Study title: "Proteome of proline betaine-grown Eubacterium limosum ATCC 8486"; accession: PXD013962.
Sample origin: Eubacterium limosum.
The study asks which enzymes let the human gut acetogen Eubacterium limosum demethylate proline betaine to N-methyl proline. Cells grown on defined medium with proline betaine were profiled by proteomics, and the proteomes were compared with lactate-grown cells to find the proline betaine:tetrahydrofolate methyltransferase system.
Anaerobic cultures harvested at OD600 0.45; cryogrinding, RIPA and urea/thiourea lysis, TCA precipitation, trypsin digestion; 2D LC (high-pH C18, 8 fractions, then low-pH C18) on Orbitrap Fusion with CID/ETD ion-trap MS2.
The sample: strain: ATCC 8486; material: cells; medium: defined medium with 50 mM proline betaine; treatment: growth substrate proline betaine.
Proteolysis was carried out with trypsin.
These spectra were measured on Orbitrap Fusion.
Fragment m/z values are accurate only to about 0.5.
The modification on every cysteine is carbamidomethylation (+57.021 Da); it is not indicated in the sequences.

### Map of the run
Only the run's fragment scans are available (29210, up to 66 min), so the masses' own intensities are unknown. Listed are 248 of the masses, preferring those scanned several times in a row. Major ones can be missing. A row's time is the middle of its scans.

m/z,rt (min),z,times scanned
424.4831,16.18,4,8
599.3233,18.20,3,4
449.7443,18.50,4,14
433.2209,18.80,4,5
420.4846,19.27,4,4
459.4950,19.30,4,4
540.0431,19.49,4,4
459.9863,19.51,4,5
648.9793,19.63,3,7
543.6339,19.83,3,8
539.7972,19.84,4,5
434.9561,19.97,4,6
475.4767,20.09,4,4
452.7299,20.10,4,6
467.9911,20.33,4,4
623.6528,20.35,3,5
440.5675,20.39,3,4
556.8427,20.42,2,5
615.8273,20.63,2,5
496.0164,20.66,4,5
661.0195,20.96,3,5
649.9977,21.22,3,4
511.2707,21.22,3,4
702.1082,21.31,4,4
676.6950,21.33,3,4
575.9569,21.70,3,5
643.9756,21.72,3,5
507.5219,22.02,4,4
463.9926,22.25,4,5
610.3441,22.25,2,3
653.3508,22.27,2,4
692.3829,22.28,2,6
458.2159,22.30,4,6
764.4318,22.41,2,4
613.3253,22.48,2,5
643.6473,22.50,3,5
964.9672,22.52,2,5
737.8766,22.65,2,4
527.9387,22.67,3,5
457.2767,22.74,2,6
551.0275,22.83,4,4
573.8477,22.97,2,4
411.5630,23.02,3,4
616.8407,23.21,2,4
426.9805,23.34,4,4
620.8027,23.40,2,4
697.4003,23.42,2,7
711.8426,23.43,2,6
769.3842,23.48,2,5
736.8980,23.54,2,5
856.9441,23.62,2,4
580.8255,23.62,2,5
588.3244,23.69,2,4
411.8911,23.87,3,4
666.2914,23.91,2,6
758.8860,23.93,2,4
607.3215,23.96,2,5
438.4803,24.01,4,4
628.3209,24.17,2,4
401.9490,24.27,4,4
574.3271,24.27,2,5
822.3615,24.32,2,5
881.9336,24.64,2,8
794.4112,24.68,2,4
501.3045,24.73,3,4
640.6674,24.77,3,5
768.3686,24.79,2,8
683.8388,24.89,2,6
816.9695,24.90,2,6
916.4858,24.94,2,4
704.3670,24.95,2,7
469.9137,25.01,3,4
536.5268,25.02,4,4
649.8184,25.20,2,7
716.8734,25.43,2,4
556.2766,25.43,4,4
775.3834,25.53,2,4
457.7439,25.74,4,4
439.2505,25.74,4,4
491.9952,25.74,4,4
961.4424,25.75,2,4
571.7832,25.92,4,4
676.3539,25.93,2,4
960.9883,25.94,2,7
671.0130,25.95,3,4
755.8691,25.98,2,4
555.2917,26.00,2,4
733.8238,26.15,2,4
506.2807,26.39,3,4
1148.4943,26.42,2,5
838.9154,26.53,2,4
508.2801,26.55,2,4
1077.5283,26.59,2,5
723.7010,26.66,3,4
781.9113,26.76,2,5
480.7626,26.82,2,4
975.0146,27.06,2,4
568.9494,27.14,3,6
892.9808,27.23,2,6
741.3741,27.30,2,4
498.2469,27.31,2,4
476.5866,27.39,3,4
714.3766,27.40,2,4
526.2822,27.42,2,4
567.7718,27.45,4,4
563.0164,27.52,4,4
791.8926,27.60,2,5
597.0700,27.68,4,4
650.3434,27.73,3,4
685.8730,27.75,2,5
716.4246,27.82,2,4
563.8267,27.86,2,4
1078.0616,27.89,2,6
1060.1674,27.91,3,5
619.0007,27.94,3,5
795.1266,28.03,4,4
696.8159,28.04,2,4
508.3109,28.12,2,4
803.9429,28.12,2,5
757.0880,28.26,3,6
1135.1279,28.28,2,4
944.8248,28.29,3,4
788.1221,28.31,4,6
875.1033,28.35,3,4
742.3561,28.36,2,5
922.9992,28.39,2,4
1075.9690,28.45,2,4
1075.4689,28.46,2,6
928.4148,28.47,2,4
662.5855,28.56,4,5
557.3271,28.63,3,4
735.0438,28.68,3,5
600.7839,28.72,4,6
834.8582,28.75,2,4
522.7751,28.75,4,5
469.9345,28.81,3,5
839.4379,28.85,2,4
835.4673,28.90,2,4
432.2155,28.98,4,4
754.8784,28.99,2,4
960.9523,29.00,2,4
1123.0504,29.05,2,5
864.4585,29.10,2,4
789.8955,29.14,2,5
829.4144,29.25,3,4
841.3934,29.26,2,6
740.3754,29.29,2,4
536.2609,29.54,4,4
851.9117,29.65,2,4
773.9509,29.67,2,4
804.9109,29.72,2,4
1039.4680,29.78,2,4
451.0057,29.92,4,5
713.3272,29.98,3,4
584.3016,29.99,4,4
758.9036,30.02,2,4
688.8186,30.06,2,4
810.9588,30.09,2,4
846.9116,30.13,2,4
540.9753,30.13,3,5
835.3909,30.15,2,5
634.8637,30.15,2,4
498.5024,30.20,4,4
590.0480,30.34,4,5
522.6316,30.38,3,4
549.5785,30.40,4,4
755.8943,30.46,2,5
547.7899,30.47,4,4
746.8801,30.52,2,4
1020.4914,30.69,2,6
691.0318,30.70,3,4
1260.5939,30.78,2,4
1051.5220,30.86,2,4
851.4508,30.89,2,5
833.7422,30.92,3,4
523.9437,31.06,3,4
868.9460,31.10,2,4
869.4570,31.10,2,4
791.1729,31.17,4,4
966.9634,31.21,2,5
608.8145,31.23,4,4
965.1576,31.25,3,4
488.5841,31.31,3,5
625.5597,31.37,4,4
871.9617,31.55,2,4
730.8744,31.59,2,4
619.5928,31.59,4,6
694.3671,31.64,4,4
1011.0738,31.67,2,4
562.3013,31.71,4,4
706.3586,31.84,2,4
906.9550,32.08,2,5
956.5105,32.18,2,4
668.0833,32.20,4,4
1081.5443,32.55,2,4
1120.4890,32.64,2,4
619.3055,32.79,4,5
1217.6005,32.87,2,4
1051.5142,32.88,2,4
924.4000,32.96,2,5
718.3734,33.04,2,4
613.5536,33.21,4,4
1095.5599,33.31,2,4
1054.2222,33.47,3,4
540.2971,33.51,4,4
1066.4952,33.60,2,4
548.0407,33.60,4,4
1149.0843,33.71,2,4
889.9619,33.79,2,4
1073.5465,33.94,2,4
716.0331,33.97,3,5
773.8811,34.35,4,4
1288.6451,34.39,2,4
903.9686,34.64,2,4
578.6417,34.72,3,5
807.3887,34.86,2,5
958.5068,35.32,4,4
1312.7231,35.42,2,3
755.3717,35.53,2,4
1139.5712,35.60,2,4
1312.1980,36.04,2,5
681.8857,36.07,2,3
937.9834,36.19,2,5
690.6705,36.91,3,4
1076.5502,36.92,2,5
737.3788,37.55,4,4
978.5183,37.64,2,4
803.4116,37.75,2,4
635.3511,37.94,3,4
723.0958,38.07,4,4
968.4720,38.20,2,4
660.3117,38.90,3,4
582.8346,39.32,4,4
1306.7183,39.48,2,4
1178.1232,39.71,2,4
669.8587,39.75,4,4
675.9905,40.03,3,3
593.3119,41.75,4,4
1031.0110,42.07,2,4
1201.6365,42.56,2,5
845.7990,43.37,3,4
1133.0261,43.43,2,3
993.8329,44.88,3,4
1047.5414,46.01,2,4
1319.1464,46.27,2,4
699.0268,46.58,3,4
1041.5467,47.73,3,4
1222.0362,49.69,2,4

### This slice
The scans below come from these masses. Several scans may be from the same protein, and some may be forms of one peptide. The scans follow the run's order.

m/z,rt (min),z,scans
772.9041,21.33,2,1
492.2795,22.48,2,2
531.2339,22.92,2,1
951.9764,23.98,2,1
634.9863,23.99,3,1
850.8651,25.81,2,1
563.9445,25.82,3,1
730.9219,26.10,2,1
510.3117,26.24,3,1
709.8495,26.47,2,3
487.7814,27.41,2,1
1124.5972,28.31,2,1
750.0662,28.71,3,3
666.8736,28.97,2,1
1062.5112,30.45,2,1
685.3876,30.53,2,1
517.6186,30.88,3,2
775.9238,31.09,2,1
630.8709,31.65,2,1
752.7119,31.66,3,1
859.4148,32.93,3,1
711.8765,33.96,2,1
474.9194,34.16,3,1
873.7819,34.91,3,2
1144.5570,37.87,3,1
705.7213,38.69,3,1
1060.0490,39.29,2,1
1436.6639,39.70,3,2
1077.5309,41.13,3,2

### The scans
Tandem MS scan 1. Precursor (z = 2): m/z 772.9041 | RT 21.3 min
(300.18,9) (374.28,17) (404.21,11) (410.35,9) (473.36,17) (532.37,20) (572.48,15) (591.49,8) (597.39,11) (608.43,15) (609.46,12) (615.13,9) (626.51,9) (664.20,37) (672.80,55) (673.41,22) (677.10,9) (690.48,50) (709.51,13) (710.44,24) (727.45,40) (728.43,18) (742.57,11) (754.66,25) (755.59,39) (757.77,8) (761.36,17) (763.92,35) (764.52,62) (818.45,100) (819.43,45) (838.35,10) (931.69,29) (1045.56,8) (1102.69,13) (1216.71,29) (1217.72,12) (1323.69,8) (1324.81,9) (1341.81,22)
Proposed sequence: SIQNGNIGAGTGATVGK
How sure: near certain, 99%
Source protein: Peptidase (B2M23_07355, A0AAC9W2Y4)
Annotated peaks:
404.21: y4
532.37: y6
690.48: y8
761.36: y9
818.45: y10
931.69: y11
1045.56: y12
1102.69: y13
1216.71: y14
672.80: y15++
727.45: b7
1341.81: b15
597.39: b6-NH3
709.51: b7-H2O
710.44: b7-NH3
1323.69: b15-H2O
1324.81: b15-NH3
763.92: parent-H2O++
728.43: b7 isotope
819.43: y10 isotope
1217.72: y14 isotope

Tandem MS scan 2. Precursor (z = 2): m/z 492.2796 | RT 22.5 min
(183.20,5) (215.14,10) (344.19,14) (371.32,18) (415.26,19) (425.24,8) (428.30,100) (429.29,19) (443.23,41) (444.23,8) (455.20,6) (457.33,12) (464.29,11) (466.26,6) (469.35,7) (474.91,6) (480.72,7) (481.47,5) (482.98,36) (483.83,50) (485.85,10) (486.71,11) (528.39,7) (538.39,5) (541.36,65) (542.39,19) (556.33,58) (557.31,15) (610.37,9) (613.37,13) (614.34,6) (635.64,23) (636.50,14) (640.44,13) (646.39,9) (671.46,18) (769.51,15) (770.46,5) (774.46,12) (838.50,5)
Proposed sequence: VDEVIGPVR
How sure: near certain, 99%
Source protein: Pyridoxal phosphate homeostasis protein (B2M23_09955, A0AAC9QUB6)
Annotated peaks:
371.32: y3
428.30: y4
541.36: y5
640.44: y6
769.51: y7
215.14: b2
344.19: b3
443.23: b4
556.33: b5
613.37: b6
425.24: b4-H2O
538.39: b5-H2O
415.26: a4
528.39: a5
482.98: parent-H2O++
429.29: y4 isotope
444.23: b4 isotope
542.39: y5 isotope
557.31: b5 isotope
614.34: b6 isotope
770.46: y7 isotope

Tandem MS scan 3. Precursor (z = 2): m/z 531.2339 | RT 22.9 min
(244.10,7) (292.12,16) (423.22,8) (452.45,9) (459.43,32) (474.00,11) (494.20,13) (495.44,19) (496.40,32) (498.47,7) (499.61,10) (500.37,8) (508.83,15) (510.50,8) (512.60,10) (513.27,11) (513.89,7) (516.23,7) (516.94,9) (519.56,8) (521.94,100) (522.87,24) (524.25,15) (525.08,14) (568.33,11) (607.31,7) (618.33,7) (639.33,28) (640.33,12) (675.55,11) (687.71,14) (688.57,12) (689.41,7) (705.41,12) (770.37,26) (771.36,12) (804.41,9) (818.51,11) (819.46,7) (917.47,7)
Proposed sequence: SGFMAEEYK
How sure: near certain, 99%
Source protein: Pyridoxal phosphate homeostasis protein (B2M23_09955, A0AAC9QUB6)
Annotated peaks:
568.33: y4
639.33: y5
770.37: y6
917.47: y7
459.43: y7++
292.12: b3
423.22: b4
494.20: b5
521.94: parent-H2O++
640.33: y5 isotope
771.36: y6 isotope

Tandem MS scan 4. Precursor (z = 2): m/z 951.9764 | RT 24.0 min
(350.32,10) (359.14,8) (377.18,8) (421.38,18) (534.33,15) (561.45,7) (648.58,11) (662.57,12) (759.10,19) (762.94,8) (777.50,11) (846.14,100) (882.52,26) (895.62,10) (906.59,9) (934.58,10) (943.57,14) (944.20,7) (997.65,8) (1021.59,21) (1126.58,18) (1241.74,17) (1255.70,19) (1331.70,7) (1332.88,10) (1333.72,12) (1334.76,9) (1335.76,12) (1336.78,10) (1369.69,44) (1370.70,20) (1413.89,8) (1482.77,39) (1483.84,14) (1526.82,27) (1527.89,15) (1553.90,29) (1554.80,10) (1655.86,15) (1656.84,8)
Proposed sequence: IVHAINEEDGYTAIETK
How sure: near certain, 99%
Source protein: FAD-dependent oxidoreductase (PTZ04_20230, A0ABT5UUE5)
Annotated peaks:
377.18: y3
561.45: y5
662.57: y6
882.52: y8
997.65: y9
1126.58: y10
1255.70: y11
1369.69: y12
1482.77: y13
1553.90: y14
846.14: y15++
895.62: y16++
350.32: b3
421.38: b4
534.33: b5
648.58: b6
777.50: b7
906.59: b8
1021.59: b9
1241.74: b11
1413.89: b13
1526.82: b14
1655.86: b15
1370.70: y12 isotope
1483.84: y13 isotope
1527.89: b14 isotope
1554.80: y14 isotope
1656.84: b15 isotope

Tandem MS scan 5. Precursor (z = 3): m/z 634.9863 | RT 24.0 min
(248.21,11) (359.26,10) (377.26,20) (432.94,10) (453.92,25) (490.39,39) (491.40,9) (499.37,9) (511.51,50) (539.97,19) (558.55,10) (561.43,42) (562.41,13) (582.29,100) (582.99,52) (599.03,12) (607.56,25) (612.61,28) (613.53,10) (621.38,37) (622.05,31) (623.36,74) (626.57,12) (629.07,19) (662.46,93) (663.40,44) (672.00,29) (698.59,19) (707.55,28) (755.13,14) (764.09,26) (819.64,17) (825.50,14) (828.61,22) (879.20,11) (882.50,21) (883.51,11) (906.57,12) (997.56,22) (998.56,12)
The same neutral mass as scan 4, at another charge and at about the same time. Recurring here: scan 4's b8, y3, y5, y6, y8 and y9.
Proposed sequence: IVHAINEEDGYTAIETK
How sure: near certain, 99%
Source protein: FAD-dependent oxidoreductase (PTZ04_20230, A0ABT5UUE5)
Annotated peaks:
248.21: y2
377.26: y3
490.39: y4
561.43: y5
662.46: y6
825.50: y7
882.50: y8
997.56: y9
499.37: y9++
906.57: b8
453.92: b8++
511.51: b9++
539.97: b10++
621.38: b11++
672.00: b12++
707.55: b13++
764.09: b14++
828.61: b15++
879.20: b16++
359.26: y3-H2O
432.94: y8-H2O++
698.59: b13-H2O++
755.13: b14-H2O++
819.64: b15-H2O++
491.40: y4 isotope
562.41: y5 isotope
663.40: y6 isotope
883.51: y8 isotope
998.56: y9 isotope

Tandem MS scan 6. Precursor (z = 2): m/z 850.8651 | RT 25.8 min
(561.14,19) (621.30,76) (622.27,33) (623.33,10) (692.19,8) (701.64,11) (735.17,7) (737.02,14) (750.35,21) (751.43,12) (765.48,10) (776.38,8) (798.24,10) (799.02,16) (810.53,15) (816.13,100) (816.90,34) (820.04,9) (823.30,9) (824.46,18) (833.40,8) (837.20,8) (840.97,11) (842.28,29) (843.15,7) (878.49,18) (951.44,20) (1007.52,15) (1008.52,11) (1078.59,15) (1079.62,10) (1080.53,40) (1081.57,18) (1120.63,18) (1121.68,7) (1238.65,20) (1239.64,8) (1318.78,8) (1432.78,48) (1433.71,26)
Proposed sequence: LDAYCAEQEPDFSR
How sure: near certain, 99%
Source protein: Pseudouridine synthase (B2M23_09985, A0AAC9W3F7)
Annotated peaks:
621.30: y5
750.35: y6
878.49: y7
1007.52: y8
1078.59: y9
1238.65: y10
701.64: y11++
737.02: y12++
623.33: b5
823.30: b7
951.44: b8
1080.53: b9
622.27: y5 isotope
751.43: y6 isotope
1008.52: y8 isotope
1079.62: y9 isotope
1081.57: b9 isotope
1239.64: y10 isotope

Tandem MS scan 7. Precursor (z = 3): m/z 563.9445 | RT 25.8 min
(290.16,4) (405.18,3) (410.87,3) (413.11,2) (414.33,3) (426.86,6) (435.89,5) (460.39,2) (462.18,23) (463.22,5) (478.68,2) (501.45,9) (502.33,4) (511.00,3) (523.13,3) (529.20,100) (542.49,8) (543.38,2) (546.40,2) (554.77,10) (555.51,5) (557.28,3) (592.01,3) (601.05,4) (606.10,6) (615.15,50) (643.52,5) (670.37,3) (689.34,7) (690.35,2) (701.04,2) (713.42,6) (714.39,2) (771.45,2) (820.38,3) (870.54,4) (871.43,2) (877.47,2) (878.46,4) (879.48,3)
Proposed sequence: DRIEGVTVMQVGDDR
How sure: near certain, 99%
Source protein: FAD-dependent oxidoreductase (PTZ04_20230, A0ABT5UUE5)
Annotated peaks:
290.16: y2
405.18: y3
462.18: y4
689.34: y6
820.38: y7
410.87: y7++
511.00: y9++
670.37: b6
771.45: b7
870.54: b8
435.89: b8++
501.45: b9++
615.15: b11++
643.52: b12++
463.22: y4 isotope
690.35: y6 isotope
871.43: b8 isotope

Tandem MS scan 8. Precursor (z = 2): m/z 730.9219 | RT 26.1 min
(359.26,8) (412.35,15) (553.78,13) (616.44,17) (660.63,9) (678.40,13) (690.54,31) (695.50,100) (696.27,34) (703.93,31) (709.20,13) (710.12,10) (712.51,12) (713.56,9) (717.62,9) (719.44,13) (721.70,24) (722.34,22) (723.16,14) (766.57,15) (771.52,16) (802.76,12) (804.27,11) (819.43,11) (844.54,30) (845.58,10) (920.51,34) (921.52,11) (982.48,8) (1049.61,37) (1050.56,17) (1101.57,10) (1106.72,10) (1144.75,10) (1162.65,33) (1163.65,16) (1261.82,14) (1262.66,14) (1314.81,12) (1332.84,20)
Proposed sequence: KAVLETEPLYGLK
How sure: near certain, 99%
Source protein: Peptidase (B2M23_07355, A0AAC9W2Y4)
Annotated peaks:
690.54: y6
819.43: y7
920.51: y8
1049.61: y9
1162.65: y10
1261.82: y11
1332.84: y12
412.35: b4
771.52: b7
1144.75: b10
1314.81: b12
921.52: y8 isotope
1050.56: y9 isotope
1163.65: y10 isotope
1262.66: y11 isotope

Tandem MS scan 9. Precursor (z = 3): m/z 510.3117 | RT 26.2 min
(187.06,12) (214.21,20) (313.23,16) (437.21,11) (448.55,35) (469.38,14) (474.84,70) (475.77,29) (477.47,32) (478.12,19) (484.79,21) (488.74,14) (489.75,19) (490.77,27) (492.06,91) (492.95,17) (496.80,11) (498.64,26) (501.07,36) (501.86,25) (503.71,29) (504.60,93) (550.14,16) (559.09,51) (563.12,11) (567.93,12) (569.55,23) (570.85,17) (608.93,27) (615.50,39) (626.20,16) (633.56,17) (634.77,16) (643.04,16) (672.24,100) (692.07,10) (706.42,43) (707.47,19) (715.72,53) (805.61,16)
Proposed sequence: VSLIHSVHSVPLLK
How sure: near certain, 99%
Source protein: Pyridoxal phosphate homeostasis protein (B2M23_09955, A0AAC9QUB6)
Annotated peaks:
569.55: y5
490.77: y9++
559.09: y10++
615.50: y11++
672.24: y12++
448.55: y12+++
715.72: y13++
477.47: y13+++
187.06: b2
437.21: b8++
692.07: b13++
504.60: parent-H2O+++

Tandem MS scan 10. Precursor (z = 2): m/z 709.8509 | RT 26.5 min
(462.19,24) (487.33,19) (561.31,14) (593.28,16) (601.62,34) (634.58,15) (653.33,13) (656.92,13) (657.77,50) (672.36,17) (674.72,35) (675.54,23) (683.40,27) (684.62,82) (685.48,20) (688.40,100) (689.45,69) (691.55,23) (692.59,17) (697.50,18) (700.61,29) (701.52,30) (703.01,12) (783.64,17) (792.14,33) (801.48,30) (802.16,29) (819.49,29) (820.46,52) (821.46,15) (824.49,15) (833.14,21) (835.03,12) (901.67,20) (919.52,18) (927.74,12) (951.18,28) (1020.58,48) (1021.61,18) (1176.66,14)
Compared with scan 7, this peptide measures about 271.12 Da lighter. Recurring here: scan 7's y4, y6 and y7.
Proposed sequence: IEGVTVMQVGDDR
How sure: near certain, 99%
Source protein: FAD-dependent oxidoreductase (PTZ04_20230, A0ABT5UUE5)
Annotated peaks:
462.19: y4
561.31: y5
689.45: y6
820.46: y7
919.52: y8
1020.58: y9
1176.66: y11
653.33: y12++
672.36: y6-NH3
821.46: y7 isotope
1021.61: y9 isotope

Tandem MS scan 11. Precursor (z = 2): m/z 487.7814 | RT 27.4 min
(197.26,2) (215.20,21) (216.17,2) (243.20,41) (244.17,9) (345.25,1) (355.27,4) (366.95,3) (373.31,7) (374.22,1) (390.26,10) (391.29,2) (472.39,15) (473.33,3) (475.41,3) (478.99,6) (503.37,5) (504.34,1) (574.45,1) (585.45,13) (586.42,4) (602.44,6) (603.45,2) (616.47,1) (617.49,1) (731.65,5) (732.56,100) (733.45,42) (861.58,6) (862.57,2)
Proposed sequence: IEFIVEPK
How sure: near certain, 99%
Source protein: FAD-dependent oxidoreductase (PTZ04_20230, A0ABT5UUE5)
Annotated peaks:
373.31: y3
472.39: y4
585.45: y5
732.56: y6
366.95: y6++
861.58: y7
243.20: b2
390.26: b3
503.37: b4
602.44: b5
731.65: b6
355.27: y3-H2O
215.20: a2
475.41: a4
478.99: parent-H2O++
374.22: y3 isotope
391.29: b3 isotope
473.33: y4 isotope
504.34: b4 isotope
586.42: y5 isotope
603.45: b5 isotope
733.45: y6 isotope
862.57: y7 isotope

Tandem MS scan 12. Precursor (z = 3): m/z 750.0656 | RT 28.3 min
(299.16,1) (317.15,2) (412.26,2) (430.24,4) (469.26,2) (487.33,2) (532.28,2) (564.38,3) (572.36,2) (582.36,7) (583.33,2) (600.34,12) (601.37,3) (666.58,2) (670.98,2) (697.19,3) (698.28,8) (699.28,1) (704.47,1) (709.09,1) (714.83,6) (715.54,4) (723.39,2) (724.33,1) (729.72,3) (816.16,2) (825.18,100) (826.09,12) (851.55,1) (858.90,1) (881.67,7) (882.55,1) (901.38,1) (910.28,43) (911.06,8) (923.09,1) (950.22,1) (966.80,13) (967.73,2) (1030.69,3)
Proposed sequence: TSGAIGIPGYRPAGVFTAGTAQR
How sure: near certain, 99%
Source protein: FAD-dependent oxidoreductase (PTZ04_20230, A0ABT5UUE5)
Annotated peaks:
532.28: y5
825.18: y16++
881.67: y17++
910.28: y18++
966.80: y19++
1030.69: y21++
317.15: b4
430.24: b5
487.33: b6
600.34: b7
412.26: b5-H2O
582.36: b7-H2O
572.36: a7
583.33: b7-H2O isotope
601.37: b7 isotope

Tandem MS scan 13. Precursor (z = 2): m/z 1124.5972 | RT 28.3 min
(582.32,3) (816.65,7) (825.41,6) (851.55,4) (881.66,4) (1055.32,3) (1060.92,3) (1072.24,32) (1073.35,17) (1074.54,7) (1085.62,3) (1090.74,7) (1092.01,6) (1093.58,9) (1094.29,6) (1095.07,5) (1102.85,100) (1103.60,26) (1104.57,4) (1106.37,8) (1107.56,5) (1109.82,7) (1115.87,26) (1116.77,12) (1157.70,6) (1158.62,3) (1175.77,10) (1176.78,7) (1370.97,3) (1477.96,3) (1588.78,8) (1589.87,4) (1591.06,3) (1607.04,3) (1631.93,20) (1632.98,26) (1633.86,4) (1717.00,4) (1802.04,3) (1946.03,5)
Proposed sequence: TSGAIGIPGYRPAGVFTAGTAQR
How sure: very likely, 90%
Source protein: FAD-dependent oxidoreductase (PTZ04_20230, A0ABT5UUE5)
Annotated peaks:
851.55: y8
1175.77: y12
881.66: y17++
1717.00: b18
1946.03: b21
1157.70: y12-H2O
1631.93: y16-NH3
1802.04: y18-NH3
582.32: b7-H2O
1115.87: parent-H2O++
1176.78: y12 isotope

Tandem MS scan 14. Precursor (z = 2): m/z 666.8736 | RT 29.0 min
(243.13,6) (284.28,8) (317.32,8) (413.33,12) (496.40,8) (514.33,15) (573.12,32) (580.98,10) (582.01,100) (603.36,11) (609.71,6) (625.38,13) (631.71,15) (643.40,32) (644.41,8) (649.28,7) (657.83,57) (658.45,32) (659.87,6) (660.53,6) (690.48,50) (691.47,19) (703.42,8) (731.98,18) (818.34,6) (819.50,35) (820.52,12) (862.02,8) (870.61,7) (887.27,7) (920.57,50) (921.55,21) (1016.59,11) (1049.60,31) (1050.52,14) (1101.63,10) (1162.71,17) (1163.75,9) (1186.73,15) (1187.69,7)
Relative to scan 8, this peptide measures about 128.10 Da lighter. Recurring here: that scan's y6, y7, y8, y9 and y10. Shifted by that mass: that scan's b4 to 284.28 (b3 here), b7 to 643.40 (b6 here), b10 to 1016.59 (b9 here), b12 to 1186.73 (b11 here).
Proposed sequence: AVLETEPLYGLK
How sure: near certain, 99%
Source protein: Peptidase (B2M23_07355, A0AAC9W2Y4)
Annotated peaks:
317.32: y3
690.48: y6
819.50: y7
920.57: y8
1049.60: y9
1162.71: y10
582.01: y10++
631.71: y11++
284.28: b3
413.33: b4
514.33: b5
643.40: b6
1016.59: b9
1186.73: b11
243.13: y2-NH3
496.40: b5-H2O
625.38: b6-H2O
657.83: parent-H2O++
644.41: b6 isotope
691.47: y6 isotope
820.52: y7 isotope
921.55: y8 isotope
1050.52: y9 isotope
1163.75: y10 isotope
1187.69: b11 isotope

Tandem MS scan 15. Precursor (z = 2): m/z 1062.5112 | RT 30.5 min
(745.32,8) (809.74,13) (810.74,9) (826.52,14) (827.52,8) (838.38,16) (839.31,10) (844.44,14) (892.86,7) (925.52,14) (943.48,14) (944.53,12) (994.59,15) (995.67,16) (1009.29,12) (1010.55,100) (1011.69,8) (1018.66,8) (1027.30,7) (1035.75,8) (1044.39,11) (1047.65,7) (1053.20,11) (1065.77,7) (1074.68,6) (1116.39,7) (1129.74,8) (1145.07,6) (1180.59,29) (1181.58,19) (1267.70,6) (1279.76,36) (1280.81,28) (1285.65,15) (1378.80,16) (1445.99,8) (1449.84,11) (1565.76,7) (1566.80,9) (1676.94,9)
Proposed sequence: SVEETQAVVDAGVYDLGENK via the M+1 peak
How sure: very likely, 90%
Source protein: Pyridoxal phosphate homeostasis protein (B2M23_09955, A0AAC9QUB6)
Annotated peaks:
838.38: y7
994.59: y9
1065.77: y10
1180.59: y11
1279.76: y12
1378.80: y13
1449.84: y14
1018.66: y19++
745.32: b7
844.44: b8
943.48: b9
1129.74: b11
1285.65: b13
1676.94: b16
1047.65: y10-H2O
826.52: b8-H2O
925.52: b9-H2O
1267.70: b13-H2O
1053.20: parent-H2O++
839.31: y7 isotope
1181.58: y11 isotope
1280.81: y12 isotope

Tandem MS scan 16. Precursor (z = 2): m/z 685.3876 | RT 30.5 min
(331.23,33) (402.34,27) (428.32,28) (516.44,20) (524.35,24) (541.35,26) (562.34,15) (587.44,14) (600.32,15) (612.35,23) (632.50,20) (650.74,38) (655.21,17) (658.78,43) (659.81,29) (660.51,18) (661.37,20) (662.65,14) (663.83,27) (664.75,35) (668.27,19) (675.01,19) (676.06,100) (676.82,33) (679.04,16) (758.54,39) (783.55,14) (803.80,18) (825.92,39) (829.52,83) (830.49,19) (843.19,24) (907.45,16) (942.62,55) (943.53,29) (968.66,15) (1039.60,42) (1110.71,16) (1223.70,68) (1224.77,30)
Proposed sequence: AENIIAENIAAIK
How sure: near certain, 99%
Source protein: Pyridoxal phosphate homeostasis protein (B2M23_09955, A0AAC9QUB6)
Annotated peaks:
331.23: y3
402.34: y4
758.54: y7
829.52: y8
942.62: y9
428.32: b4
541.35: b5
612.35: b6
968.66: b9
1039.60: b10
1110.71: b11
1223.70: b12
524.35: b5-NH3
676.06: parent-H2O++
830.49: y8 isotope
943.53: y9 isotope
1224.77: b12 isotope

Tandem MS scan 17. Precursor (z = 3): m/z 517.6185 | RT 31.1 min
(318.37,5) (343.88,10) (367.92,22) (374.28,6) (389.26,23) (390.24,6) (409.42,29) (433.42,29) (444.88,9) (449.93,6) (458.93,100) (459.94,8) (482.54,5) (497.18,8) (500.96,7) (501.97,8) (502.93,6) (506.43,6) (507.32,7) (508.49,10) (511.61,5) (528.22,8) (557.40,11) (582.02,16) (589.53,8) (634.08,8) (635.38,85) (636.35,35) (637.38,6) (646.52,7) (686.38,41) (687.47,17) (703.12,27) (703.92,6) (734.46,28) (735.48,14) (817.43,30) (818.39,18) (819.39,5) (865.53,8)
Proposed sequence: KFLPAEMVNFNIK
How sure: near certain, 99%
Source protein: FAD-dependent oxidoreductase (PTZ04_20230, A0ABT5UUE5)
Annotated peaks:
374.28: y3
635.38: y5
318.37: y5++
734.46: y6
367.92: y6++
865.53: y7
433.42: y7++
582.02: y10++
389.26: b3
557.40: b5
686.38: b6
343.88: b6++
817.43: b7
409.42: b7++
458.93: b8++
589.53: b10++
646.52: b11++
449.93: b8-H2O++
703.12: b12++ or y12-H2O++
390.24: b3 isotope
636.35: y5 isotope
687.47: b6 isotope
735.48: y6 isotope
818.39: b7 isotope

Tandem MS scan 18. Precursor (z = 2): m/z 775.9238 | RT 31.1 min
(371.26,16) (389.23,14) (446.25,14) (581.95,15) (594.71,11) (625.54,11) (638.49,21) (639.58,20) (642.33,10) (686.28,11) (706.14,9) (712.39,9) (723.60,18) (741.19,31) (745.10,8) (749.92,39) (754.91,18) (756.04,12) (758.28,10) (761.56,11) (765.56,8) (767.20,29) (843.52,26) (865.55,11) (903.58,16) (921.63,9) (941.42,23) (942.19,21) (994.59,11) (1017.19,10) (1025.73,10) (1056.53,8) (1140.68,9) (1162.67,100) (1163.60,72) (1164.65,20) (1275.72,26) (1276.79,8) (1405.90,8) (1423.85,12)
Same neutral mass as scan 17, in a different charge state and at about the same time. The peaks in common include scan 17's b3, y7 and y10++.
Proposed sequence: KFLPAEMVNFNIK
How sure: very likely, 90%
Source protein: FAD-dependent oxidoreductase (PTZ04_20230, A0ABT5UUE5)
Annotated peaks:
865.55: y7
994.59: y8
1162.67: y10
581.95: y10++
1275.72: y11
638.49: y11++
389.23: b3
1405.90: y12-NH3
371.26: b3-H2O
767.20: parent-H2O++
1163.60: y10 isotope
1276.79: y11 isotope

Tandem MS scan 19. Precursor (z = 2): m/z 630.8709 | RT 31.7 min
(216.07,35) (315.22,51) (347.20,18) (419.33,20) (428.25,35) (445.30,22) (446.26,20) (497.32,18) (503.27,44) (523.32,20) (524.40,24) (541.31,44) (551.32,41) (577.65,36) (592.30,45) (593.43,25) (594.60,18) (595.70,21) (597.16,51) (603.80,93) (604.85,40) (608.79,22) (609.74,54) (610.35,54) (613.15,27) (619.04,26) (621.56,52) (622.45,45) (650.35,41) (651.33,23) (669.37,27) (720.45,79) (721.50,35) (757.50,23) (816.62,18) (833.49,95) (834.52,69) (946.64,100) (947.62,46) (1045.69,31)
Proposed sequence: TNVLIQFNLAK
How sure: near certain, 99%
Source protein: Pyridoxal phosphate homeostasis protein (B2M23_09955, A0AAC9QUB6)
Annotated peaks:
445.30: y4
592.30: y5
720.45: y6
833.49: y7
946.64: y8
1045.69: y9
216.07: b2
315.22: b3
428.25: b4
541.31: b5
669.37: b6
524.40: b5-NH3
523.32: b5-H2O or y9++
721.50: y6 isotope
947.62: y8 isotope

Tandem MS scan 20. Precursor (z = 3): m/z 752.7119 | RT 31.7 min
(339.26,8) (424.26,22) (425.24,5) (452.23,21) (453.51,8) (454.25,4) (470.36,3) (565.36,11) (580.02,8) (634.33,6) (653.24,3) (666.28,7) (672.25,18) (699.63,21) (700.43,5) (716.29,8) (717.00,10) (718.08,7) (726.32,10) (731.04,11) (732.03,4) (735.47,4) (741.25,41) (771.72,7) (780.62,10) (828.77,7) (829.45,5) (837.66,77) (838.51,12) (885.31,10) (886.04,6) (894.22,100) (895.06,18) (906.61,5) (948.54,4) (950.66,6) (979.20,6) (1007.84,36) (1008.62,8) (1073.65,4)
Proposed sequence: ELGGILNQCIHN[Deamidated]GFGLHTFK
How sure: very likely, 90%
Source protein: FAD-dependent oxidoreductase (PTZ04_20230, A0ABT5UUE5)
Annotated peaks:
906.61: y8
580.02: y10++
716.29: y12++
780.62: y13++
837.66: y14++
894.22: y15++
950.66: y16++
979.20: y17++
653.24: y17+++
1007.84: y18++
672.25: y18+++
470.36: b5
339.26: b4-H2O
452.23: b5-H2O
565.36: b6-H2O

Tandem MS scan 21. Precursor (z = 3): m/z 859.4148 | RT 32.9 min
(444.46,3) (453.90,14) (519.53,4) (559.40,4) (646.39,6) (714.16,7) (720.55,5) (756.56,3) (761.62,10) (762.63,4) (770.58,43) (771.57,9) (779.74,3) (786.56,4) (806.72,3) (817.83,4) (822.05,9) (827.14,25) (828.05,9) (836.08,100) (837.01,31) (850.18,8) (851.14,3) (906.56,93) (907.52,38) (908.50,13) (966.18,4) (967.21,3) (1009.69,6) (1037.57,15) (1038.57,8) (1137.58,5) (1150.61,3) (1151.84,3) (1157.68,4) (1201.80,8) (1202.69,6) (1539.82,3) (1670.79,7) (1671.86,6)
Proposed sequence: MTLEGAHVQAVCELMPYSN[Deamidated]GLVR
How sure: very likely, 95%
Source protein: FAD-dependent oxidoreductase (PTZ04_20230, A0ABT5UUE5)
Annotated peaks:
444.46: y4
559.40: y5
646.39: y6
906.56: y8
453.90: y8++
1037.57: y9
519.53: y9++
1150.61: y10
720.55: y12++
1038.57: b10
1137.58: b11
714.16: b13++
1539.82: b14
770.58: b14++
1670.79: b15
836.08: b15++
966.18: b17++
1009.69: b18++
1201.80: b22++
827.14: b15-H2O++
761.62: b14-H2O++ or y13-NH3++
907.52: y8 isotope
1671.86: b15 isotope

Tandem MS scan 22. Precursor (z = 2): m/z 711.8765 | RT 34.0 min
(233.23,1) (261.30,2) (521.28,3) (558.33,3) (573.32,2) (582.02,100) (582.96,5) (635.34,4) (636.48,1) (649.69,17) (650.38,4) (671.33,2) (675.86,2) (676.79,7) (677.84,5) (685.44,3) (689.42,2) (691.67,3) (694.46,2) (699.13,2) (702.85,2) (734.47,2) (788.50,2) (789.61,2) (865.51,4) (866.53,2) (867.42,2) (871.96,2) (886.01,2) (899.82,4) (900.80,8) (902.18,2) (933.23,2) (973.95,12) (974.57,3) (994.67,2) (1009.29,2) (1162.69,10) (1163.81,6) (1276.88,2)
Relative to scan 18, the neutral mass is about 128.09 Da lighter. The peaks in common include that scan's y7, y8, y10 and y10++. Moved by the same mass: scan 18's b3 to 261.30 (b2 here).
Proposed sequence: FLPAEMVNFNIK
How sure: near certain, 99%
Source protein: FAD-dependent oxidoreductase (PTZ04_20230, A0ABT5UUE5)
Annotated peaks:
521.28: y4
635.34: y5
734.47: y6
865.51: y7
994.67: y8
1162.69: y10
582.02: y10++
261.30: b2
558.33: b5
689.42: b6
788.50: b7
233.23: a2
636.48: y5 isotope
866.53: y7 isotope
1163.81: y10 isotope

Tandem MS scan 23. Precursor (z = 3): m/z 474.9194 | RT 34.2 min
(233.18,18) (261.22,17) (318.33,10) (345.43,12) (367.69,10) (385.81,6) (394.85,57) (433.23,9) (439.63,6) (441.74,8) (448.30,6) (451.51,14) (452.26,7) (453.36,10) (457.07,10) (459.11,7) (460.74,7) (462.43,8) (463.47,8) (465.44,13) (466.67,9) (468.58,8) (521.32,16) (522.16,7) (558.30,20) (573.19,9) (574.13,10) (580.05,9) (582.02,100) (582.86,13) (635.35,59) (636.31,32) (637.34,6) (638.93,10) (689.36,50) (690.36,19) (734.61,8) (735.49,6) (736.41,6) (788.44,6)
The same neutral mass as scan 22, in a different charge state and at about the same time. Shared peaks include scan 22's b2, b5, b6, b7, y4, y5 and y10++.
Proposed sequence: FLPAEMVNFNIK
How sure: very likely, 90%
Source protein: FAD-dependent oxidoreductase (PTZ04_20230, A0ABT5UUE5)
Annotated peaks:
521.32: y4
635.35: y5
318.33: y5++
367.69: y6++
433.23: y7++
582.02: y10++
261.22: b2
558.30: b5
689.36: b6
345.43: b6++
788.44: b7
394.85: b7++
385.81: b7-H2O++
233.18: a2
522.16: y4 isotope
636.31: y5 isotope
690.36: b6 isotope

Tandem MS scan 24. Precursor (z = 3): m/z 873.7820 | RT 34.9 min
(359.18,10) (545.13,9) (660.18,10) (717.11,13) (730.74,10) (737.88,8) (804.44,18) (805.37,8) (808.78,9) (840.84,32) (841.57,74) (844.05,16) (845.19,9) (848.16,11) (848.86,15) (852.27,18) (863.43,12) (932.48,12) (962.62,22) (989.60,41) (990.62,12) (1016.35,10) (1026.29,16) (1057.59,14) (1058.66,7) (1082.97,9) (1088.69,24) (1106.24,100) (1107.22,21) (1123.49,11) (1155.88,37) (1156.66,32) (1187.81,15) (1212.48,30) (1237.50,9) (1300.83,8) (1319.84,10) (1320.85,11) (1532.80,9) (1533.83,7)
Proposed sequence: VPLVCQSCIFDLVVGKPNAYPDK
How sure: near certain, 99%
Source protein: Peptidase (B2M23_07355, A0AAC9W2Y4)
Annotated peaks:
359.18: y3
804.44: y7
932.48: y8
989.60: y9
1088.69: y10
545.13: y10++
1187.81: y11
1300.83: y12
1026.29: y18++
1106.24: y19++
737.88: y19+++
1155.88: y20++
1212.48: y21++
808.78: y21+++
840.84: y22+++
1057.59: b9
717.11: b12++
1237.50: b22++
805.37: y7 isotope
990.62: y9 isotope
1058.66: b9 isotope

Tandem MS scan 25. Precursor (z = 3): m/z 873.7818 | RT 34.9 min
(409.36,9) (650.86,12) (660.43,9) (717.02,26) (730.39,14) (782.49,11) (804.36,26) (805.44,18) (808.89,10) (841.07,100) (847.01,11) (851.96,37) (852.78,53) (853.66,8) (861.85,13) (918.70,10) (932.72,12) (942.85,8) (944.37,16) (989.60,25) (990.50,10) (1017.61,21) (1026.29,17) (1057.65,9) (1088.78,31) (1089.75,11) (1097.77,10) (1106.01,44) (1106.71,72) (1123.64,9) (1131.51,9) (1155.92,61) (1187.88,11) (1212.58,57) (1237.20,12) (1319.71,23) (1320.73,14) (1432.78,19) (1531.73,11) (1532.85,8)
The same precursor as scan 24 and at about the same time. The peaks in common include that scan's y10, y11, y18++, y19++, y20++, y21++, y21+++ and y22+++.
Proposed sequence: VPLVCQSCIFDLVVGKPNAYPDK
How sure: near certain, 99%
Source protein: Peptidase (B2M23_07355, A0AAC9W2Y4)
Annotated peaks:
804.36: y7
932.72: y8
989.60: y9
1088.78: y10
1187.88: y11
650.86: y12++
918.70: y16++
1026.29: y18++
1106.01: y19++
1155.92: y20++
1212.58: y21++
808.89: y21+++
841.07: y22+++
409.36: b4
944.37: b8
1057.65: b9
1319.71: b11
660.43: b11++
1432.78: b12
717.02: b12++
1531.73: b13
1131.51: b20++
1237.20: b22++
805.44: y7 isotope
990.50: y9 isotope
1089.75: y10 isotope
1320.73: b11 isotope
1532.85: b13 isotope

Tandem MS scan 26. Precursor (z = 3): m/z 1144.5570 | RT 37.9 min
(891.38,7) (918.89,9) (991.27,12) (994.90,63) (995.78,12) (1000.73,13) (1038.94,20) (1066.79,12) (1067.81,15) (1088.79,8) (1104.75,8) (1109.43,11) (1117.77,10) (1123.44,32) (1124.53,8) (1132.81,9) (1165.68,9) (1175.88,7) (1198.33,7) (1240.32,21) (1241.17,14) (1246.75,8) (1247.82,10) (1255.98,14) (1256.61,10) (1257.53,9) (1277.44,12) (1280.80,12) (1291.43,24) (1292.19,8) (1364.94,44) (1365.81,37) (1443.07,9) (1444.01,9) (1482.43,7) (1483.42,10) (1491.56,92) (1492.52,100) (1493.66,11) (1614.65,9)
Proposed sequence: ETSMPGVFACGNVVHVHDLVDFVSEESVLAGK via the M+2 peak
How sure: likely, 80%
Other candidates: ETSMPGVFACGN[Deamidated]VVHVHDLVDFVSEESVLAGK via the M+1 peak, long shot, 5%
Either deamidation, or the instrument picked a heavier isotope.
Source protein: FAD-dependent oxidoreductase (PTZ04_20230, A0ABT5UUE5)
Annotated peaks (best match):
1165.68: y11
1280.80: y12
1492.52: y14
991.27: y18++
1175.88: y22++
1291.43: y24++
1364.94: y25++
1443.07: y27++
1491.56: y28++
994.90: y28+++
1482.43: y28-H2O++
1109.43: a11
1255.98: y23++ or b23++
1493.66: y14 isotope

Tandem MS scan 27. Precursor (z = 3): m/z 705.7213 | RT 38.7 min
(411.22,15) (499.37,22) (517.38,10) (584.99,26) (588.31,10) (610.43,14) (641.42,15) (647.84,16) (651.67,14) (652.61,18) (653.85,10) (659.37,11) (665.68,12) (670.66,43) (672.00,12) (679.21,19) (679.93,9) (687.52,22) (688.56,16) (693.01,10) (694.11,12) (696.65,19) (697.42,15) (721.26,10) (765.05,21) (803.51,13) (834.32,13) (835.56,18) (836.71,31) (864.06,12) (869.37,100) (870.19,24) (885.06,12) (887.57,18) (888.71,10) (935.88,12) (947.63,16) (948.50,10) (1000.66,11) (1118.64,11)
Proposed sequence: MIYDVVILGGGPAGLAAAVEAK
How sure: very likely, 90%
Source protein: FAD-dependent oxidoreductase (PTZ04_20230, A0ABT5UUE5)
Annotated peaks:
517.38: y5
588.31: y6
659.37: y7
584.99: y14++
935.88: y20++
721.26: b6
834.32: b7
947.63: b8
1118.64: b11
835.56: b18++
885.06: b19++
499.37: y11++ or y5-H2O
641.42: y15++ or y7-H2O
948.50: b8 isotope

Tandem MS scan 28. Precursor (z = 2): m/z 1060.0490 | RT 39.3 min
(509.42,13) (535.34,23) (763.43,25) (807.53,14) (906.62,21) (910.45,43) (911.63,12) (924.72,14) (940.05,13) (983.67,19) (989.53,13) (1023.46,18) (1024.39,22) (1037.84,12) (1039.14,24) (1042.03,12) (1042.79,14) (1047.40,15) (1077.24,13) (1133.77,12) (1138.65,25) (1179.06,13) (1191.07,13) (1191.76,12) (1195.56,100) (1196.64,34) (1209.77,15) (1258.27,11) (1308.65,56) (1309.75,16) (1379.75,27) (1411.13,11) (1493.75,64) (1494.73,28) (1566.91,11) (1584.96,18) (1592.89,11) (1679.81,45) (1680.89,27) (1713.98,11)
Proposed sequence: VGAIVSVNALGDIFDIESGDK
How sure: near certain, 99%
Source protein: Peptidase (B2M23_07355, A0AAC9W2Y4)
Annotated peaks:
535.34: y5
763.43: y7
910.45: y8
1023.46: y9
1138.65: y10
1195.56: y11
1308.65: y12
1379.75: y13
1493.75: y14
1592.89: y15
1679.81: y16
924.72: b10
1209.77: b13
1584.96: b16
1713.98: b17
509.42: b6-H2O
906.62: b10-H2O
1191.76: b13-H2O
1566.91: b16-H2O
911.63: y8 isotope
1196.64: y11 isotope
1309.75: y12 isotope
1494.73: y14 isotope
1680.89: y16 isotope

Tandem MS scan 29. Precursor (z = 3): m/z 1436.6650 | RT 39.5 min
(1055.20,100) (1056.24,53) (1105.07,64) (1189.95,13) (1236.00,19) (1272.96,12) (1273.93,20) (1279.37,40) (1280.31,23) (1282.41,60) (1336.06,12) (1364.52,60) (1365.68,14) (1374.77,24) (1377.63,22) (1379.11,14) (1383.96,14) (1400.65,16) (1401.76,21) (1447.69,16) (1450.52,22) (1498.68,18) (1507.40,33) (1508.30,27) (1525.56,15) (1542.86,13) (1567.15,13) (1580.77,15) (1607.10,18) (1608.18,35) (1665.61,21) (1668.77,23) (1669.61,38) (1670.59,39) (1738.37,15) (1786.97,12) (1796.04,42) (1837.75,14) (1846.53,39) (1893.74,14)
Proposed sequence: GELSTETNFDTVNGDGISYVVPQHVSLAN[Deamidated]MDDALTFYMR
How sure: likely, 65%
Other candidates: GELSTETNFDTVNGDGISYVVPQ[Deamidated]HVSLANMDDALTFYMR, long shot, 15%; anything else, long shot, 20%
Positional isomers that this scan does not fully resolve.
Source protein: FAD-dependent oxidoreductase (PTZ04_20230, A0ABT5UUE5), if the peptide is right
Annotated peaks (best match):
1377.63: y11
1105.07: y19++
1236.00: y21++
1279.37: y22++
1336.06: y23++
1364.52: y24++
1450.52: y26++
1608.18: y29++
1665.61: y30++
1796.04: y32++
1846.53: y33++
1580.77: b15
1498.68: y27-H2O++
1786.97: y32-H2O++
1447.69: b14-H2O

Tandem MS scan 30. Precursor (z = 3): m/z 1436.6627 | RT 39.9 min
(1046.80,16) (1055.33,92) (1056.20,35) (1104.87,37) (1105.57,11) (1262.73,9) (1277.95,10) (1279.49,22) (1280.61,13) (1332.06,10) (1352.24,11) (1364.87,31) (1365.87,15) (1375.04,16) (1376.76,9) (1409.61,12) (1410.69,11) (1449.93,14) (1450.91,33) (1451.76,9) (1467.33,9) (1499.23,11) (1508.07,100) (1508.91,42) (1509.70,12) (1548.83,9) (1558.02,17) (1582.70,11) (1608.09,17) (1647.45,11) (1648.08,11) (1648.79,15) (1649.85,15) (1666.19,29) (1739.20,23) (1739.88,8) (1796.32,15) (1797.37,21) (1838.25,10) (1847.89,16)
Proposed sequence: GELSTETNFDTVNGDGISYVVPQHVSLAN[Deamidated]MDDALTFYMR
How sure: toss-up, 40%
Other candidates: GELSTETNFDTVN[Deamidated]GDGISYVVPQHVSLANMDDALTFYMR, long shot, 20%; GELSTETNFDTVNGDGISYVVPQ[Deamidated]HVSLANMDDALTFYMR, long shot, 15%; anything else, long shot, 25%
Positional isomers that this scan does not fully resolve.
Source protein: FAD-dependent oxidoreductase (PTZ04_20230, A0ABT5UUE5), if the peptide is right
Annotated peaks (best match):
1262.73: y10
1648.79: y14
1104.87: y19++
1279.49: y22++
1364.87: y24++
1450.91: y26++
1508.07: y27++
1608.09: y29++
1739.20: y31++
1375.04: y37+++
1739.88: b33++
1796.32: b34++ or y32++
1649.85: y14 isotope

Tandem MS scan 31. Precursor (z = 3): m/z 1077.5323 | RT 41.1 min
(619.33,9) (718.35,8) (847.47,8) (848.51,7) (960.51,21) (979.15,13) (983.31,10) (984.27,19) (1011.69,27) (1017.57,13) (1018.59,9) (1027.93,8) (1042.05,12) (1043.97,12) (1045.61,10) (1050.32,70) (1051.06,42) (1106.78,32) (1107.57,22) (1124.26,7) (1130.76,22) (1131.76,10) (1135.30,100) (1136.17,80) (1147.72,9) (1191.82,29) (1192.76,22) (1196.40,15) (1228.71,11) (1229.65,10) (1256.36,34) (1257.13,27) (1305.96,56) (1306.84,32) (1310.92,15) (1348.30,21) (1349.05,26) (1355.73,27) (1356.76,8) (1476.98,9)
Proposed sequence: YIDQVVELGIPYELNTMVLDMEDKGDTK via the M+2 peak
How sure: likely, 80%
Other candidates: YIDQVVELGIPYELN[Deamidated]TMVLDMEDKGDTK via the M+1 peak, long shot, 10%
Either deamidation, or the instrument picked a heavier isotope.
Source protein: FAD-dependent oxidoreductase (PTZ04_20230, A0ABT5UUE5)
Annotated peaks (best match):
1050.32: y18++
1106.78: y19++
1135.30: y20++
1191.82: y21++
1256.36: y22++
1305.96: y23++
1476.98: y26++
619.33: b5
718.35: b6
847.47: b7
960.51: b8
1017.57: b9
1130.76: b10
1018.59: b9 isotope
1131.76: b10 isotope

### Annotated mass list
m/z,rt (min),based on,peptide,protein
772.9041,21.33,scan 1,SIQNGNIGAGTGATVGK,Peptidase (A0AAC9W2Y4)
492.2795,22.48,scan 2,VDEVIGPVR,Pyridoxal phosphate homeostasis protein (A0AAC9QUB6)
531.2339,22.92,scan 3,SGFMAEEYK,Pyridoxal phosphate homeostasis protein (A0AAC9QUB6)
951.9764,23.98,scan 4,IVHAINEEDGYTAIETK,FAD-dependent oxidoreductase (A0ABT5UUE5)
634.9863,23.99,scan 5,IVHAINEEDGYTAIETK,FAD-dependent oxidoreductase (A0ABT5UUE5)
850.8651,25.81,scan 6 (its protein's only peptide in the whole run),LDAYCAEQEPDFSR,Pseudouridine synthase (A0AAC9W3F7) (rests on one peptide)
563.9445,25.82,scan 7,DRIEGVTVMQVGDDR,FAD-dependent oxidoreductase (A0ABT5UUE5)
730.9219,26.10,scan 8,KAVLETEPLYGLK,Peptidase (A0AAC9W2Y4)
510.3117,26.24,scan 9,VSLIHSVHSVPLLK,Pyridoxal phosphate homeostasis protein (A0AAC9QUB6)
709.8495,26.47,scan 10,IEGVTVMQVGDDR,FAD-dependent oxidoreductase (A0ABT5UUE5)
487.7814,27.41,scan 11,IEFIVEPK,FAD-dependent oxidoreductase (A0ABT5UUE5)
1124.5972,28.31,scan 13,TSGAIGIPGYRPAGVFTAGTAQR,FAD-dependent oxidoreductase (A0ABT5UUE5)
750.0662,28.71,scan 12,TSGAIGIPGYRPAGVFTAGTAQR,FAD-dependent oxidoreductase (A0ABT5UUE5)
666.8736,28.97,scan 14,AVLETEPLYGLK,Peptidase (A0AAC9W2Y4)
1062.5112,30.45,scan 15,SVEETQAVVDAGVYDLGENK via the M+1 peak,Pyridoxal phosphate homeostasis protein (A0AAC9QUB6)
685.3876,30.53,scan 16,AENIIAENIAAIK,Pyridoxal phosphate homeostasis protein (A0AAC9QUB6)
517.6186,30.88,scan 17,KFLPAEMVNFNIK,FAD-dependent oxidoreductase (A0ABT5UUE5)
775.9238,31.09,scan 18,KFLPAEMVNFNIK,FAD-dependent oxidoreductase (A0ABT5UUE5)
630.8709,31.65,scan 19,TNVLIQFNLAK,Pyridoxal phosphate homeostasis protein (A0AAC9QUB6)
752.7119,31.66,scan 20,ELGGILNQCIHN[Deamidated]GFGLHTFK,FAD-dependent oxidoreductase (A0ABT5UUE5)
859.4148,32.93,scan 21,MTLEGAHVQAVCELMPYSN[Deamidated]GLVR,FAD-dependent oxidoreductase (A0ABT5UUE5)
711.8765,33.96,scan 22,FLPAEMVNFNIK,FAD-dependent oxidoreductase (A0ABT5UUE5)
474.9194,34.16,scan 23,FLPAEMVNFNIK,FAD-dependent oxidoreductase (A0ABT5UUE5)
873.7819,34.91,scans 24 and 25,VPLVCQSCIFDLVVGKPNAYPDK,Peptidase (A0AAC9W2Y4)
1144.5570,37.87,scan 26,ETSMPGVFACGNVVHVHDLVDFVSEESVLAGK via the M+2 peak (uncertain),FAD-dependent oxidoreductase (A0ABT5UUE5)
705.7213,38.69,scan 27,MIYDVVILGGGPAGLAAAVEAK,FAD-dependent oxidoreductase (A0ABT5UUE5)
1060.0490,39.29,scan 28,VGAIVSVNALGDIFDIESGDK,Peptidase (A0AAC9W2Y4)
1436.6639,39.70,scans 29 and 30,GELSTETNFDTVNGDGISYVVPQHVSLAN[Deamidated]MDDALTFYMR (uncertain),"FAD-dependent oxidoreductase (A0ABT5UUE5), if the peptide is right"
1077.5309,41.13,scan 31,YIDQVVELGIPYELNTMVLDMEDKGDTK via the M+2 peak (uncertain),FAD-dependent oxidoreductase (A0ABT5UUE5)

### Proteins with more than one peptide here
- Scans 1, 8, 14, 24, 25 and 28: 5 peptides of Peptidase (B2M23_07355, A0AAC9W2Y4). These scans cover residues 100-122, 137-153, 177-197 and 303-315 of its 323 residues.
- Scans 2, 3, 9, 15, 16 and 19: 6 peptides of Pyridoxal phosphate homeostasis protein (B2M23_09955, A0AAC9QUB6). These scans cover residues 2-14, 31-50, 58-66, 85-98, 111-121 and 126-134 of its 220 residues.
- Scans 4, 5, 7, 10, 11, 12, 13, 17, 18, 20, 21, 22, 23, 26, 27 and 31: 12 peptides of FAD-dependent oxidoreductase (PTZ04_20230, A0ABT5UUE5). These scans cover residues 1-22, 37-56, 68-112, 124-146, 175-197, 223-237, 286-317, 389-401 and 413-420 of its 424 residues. Scans 29 and 30 may belong here too.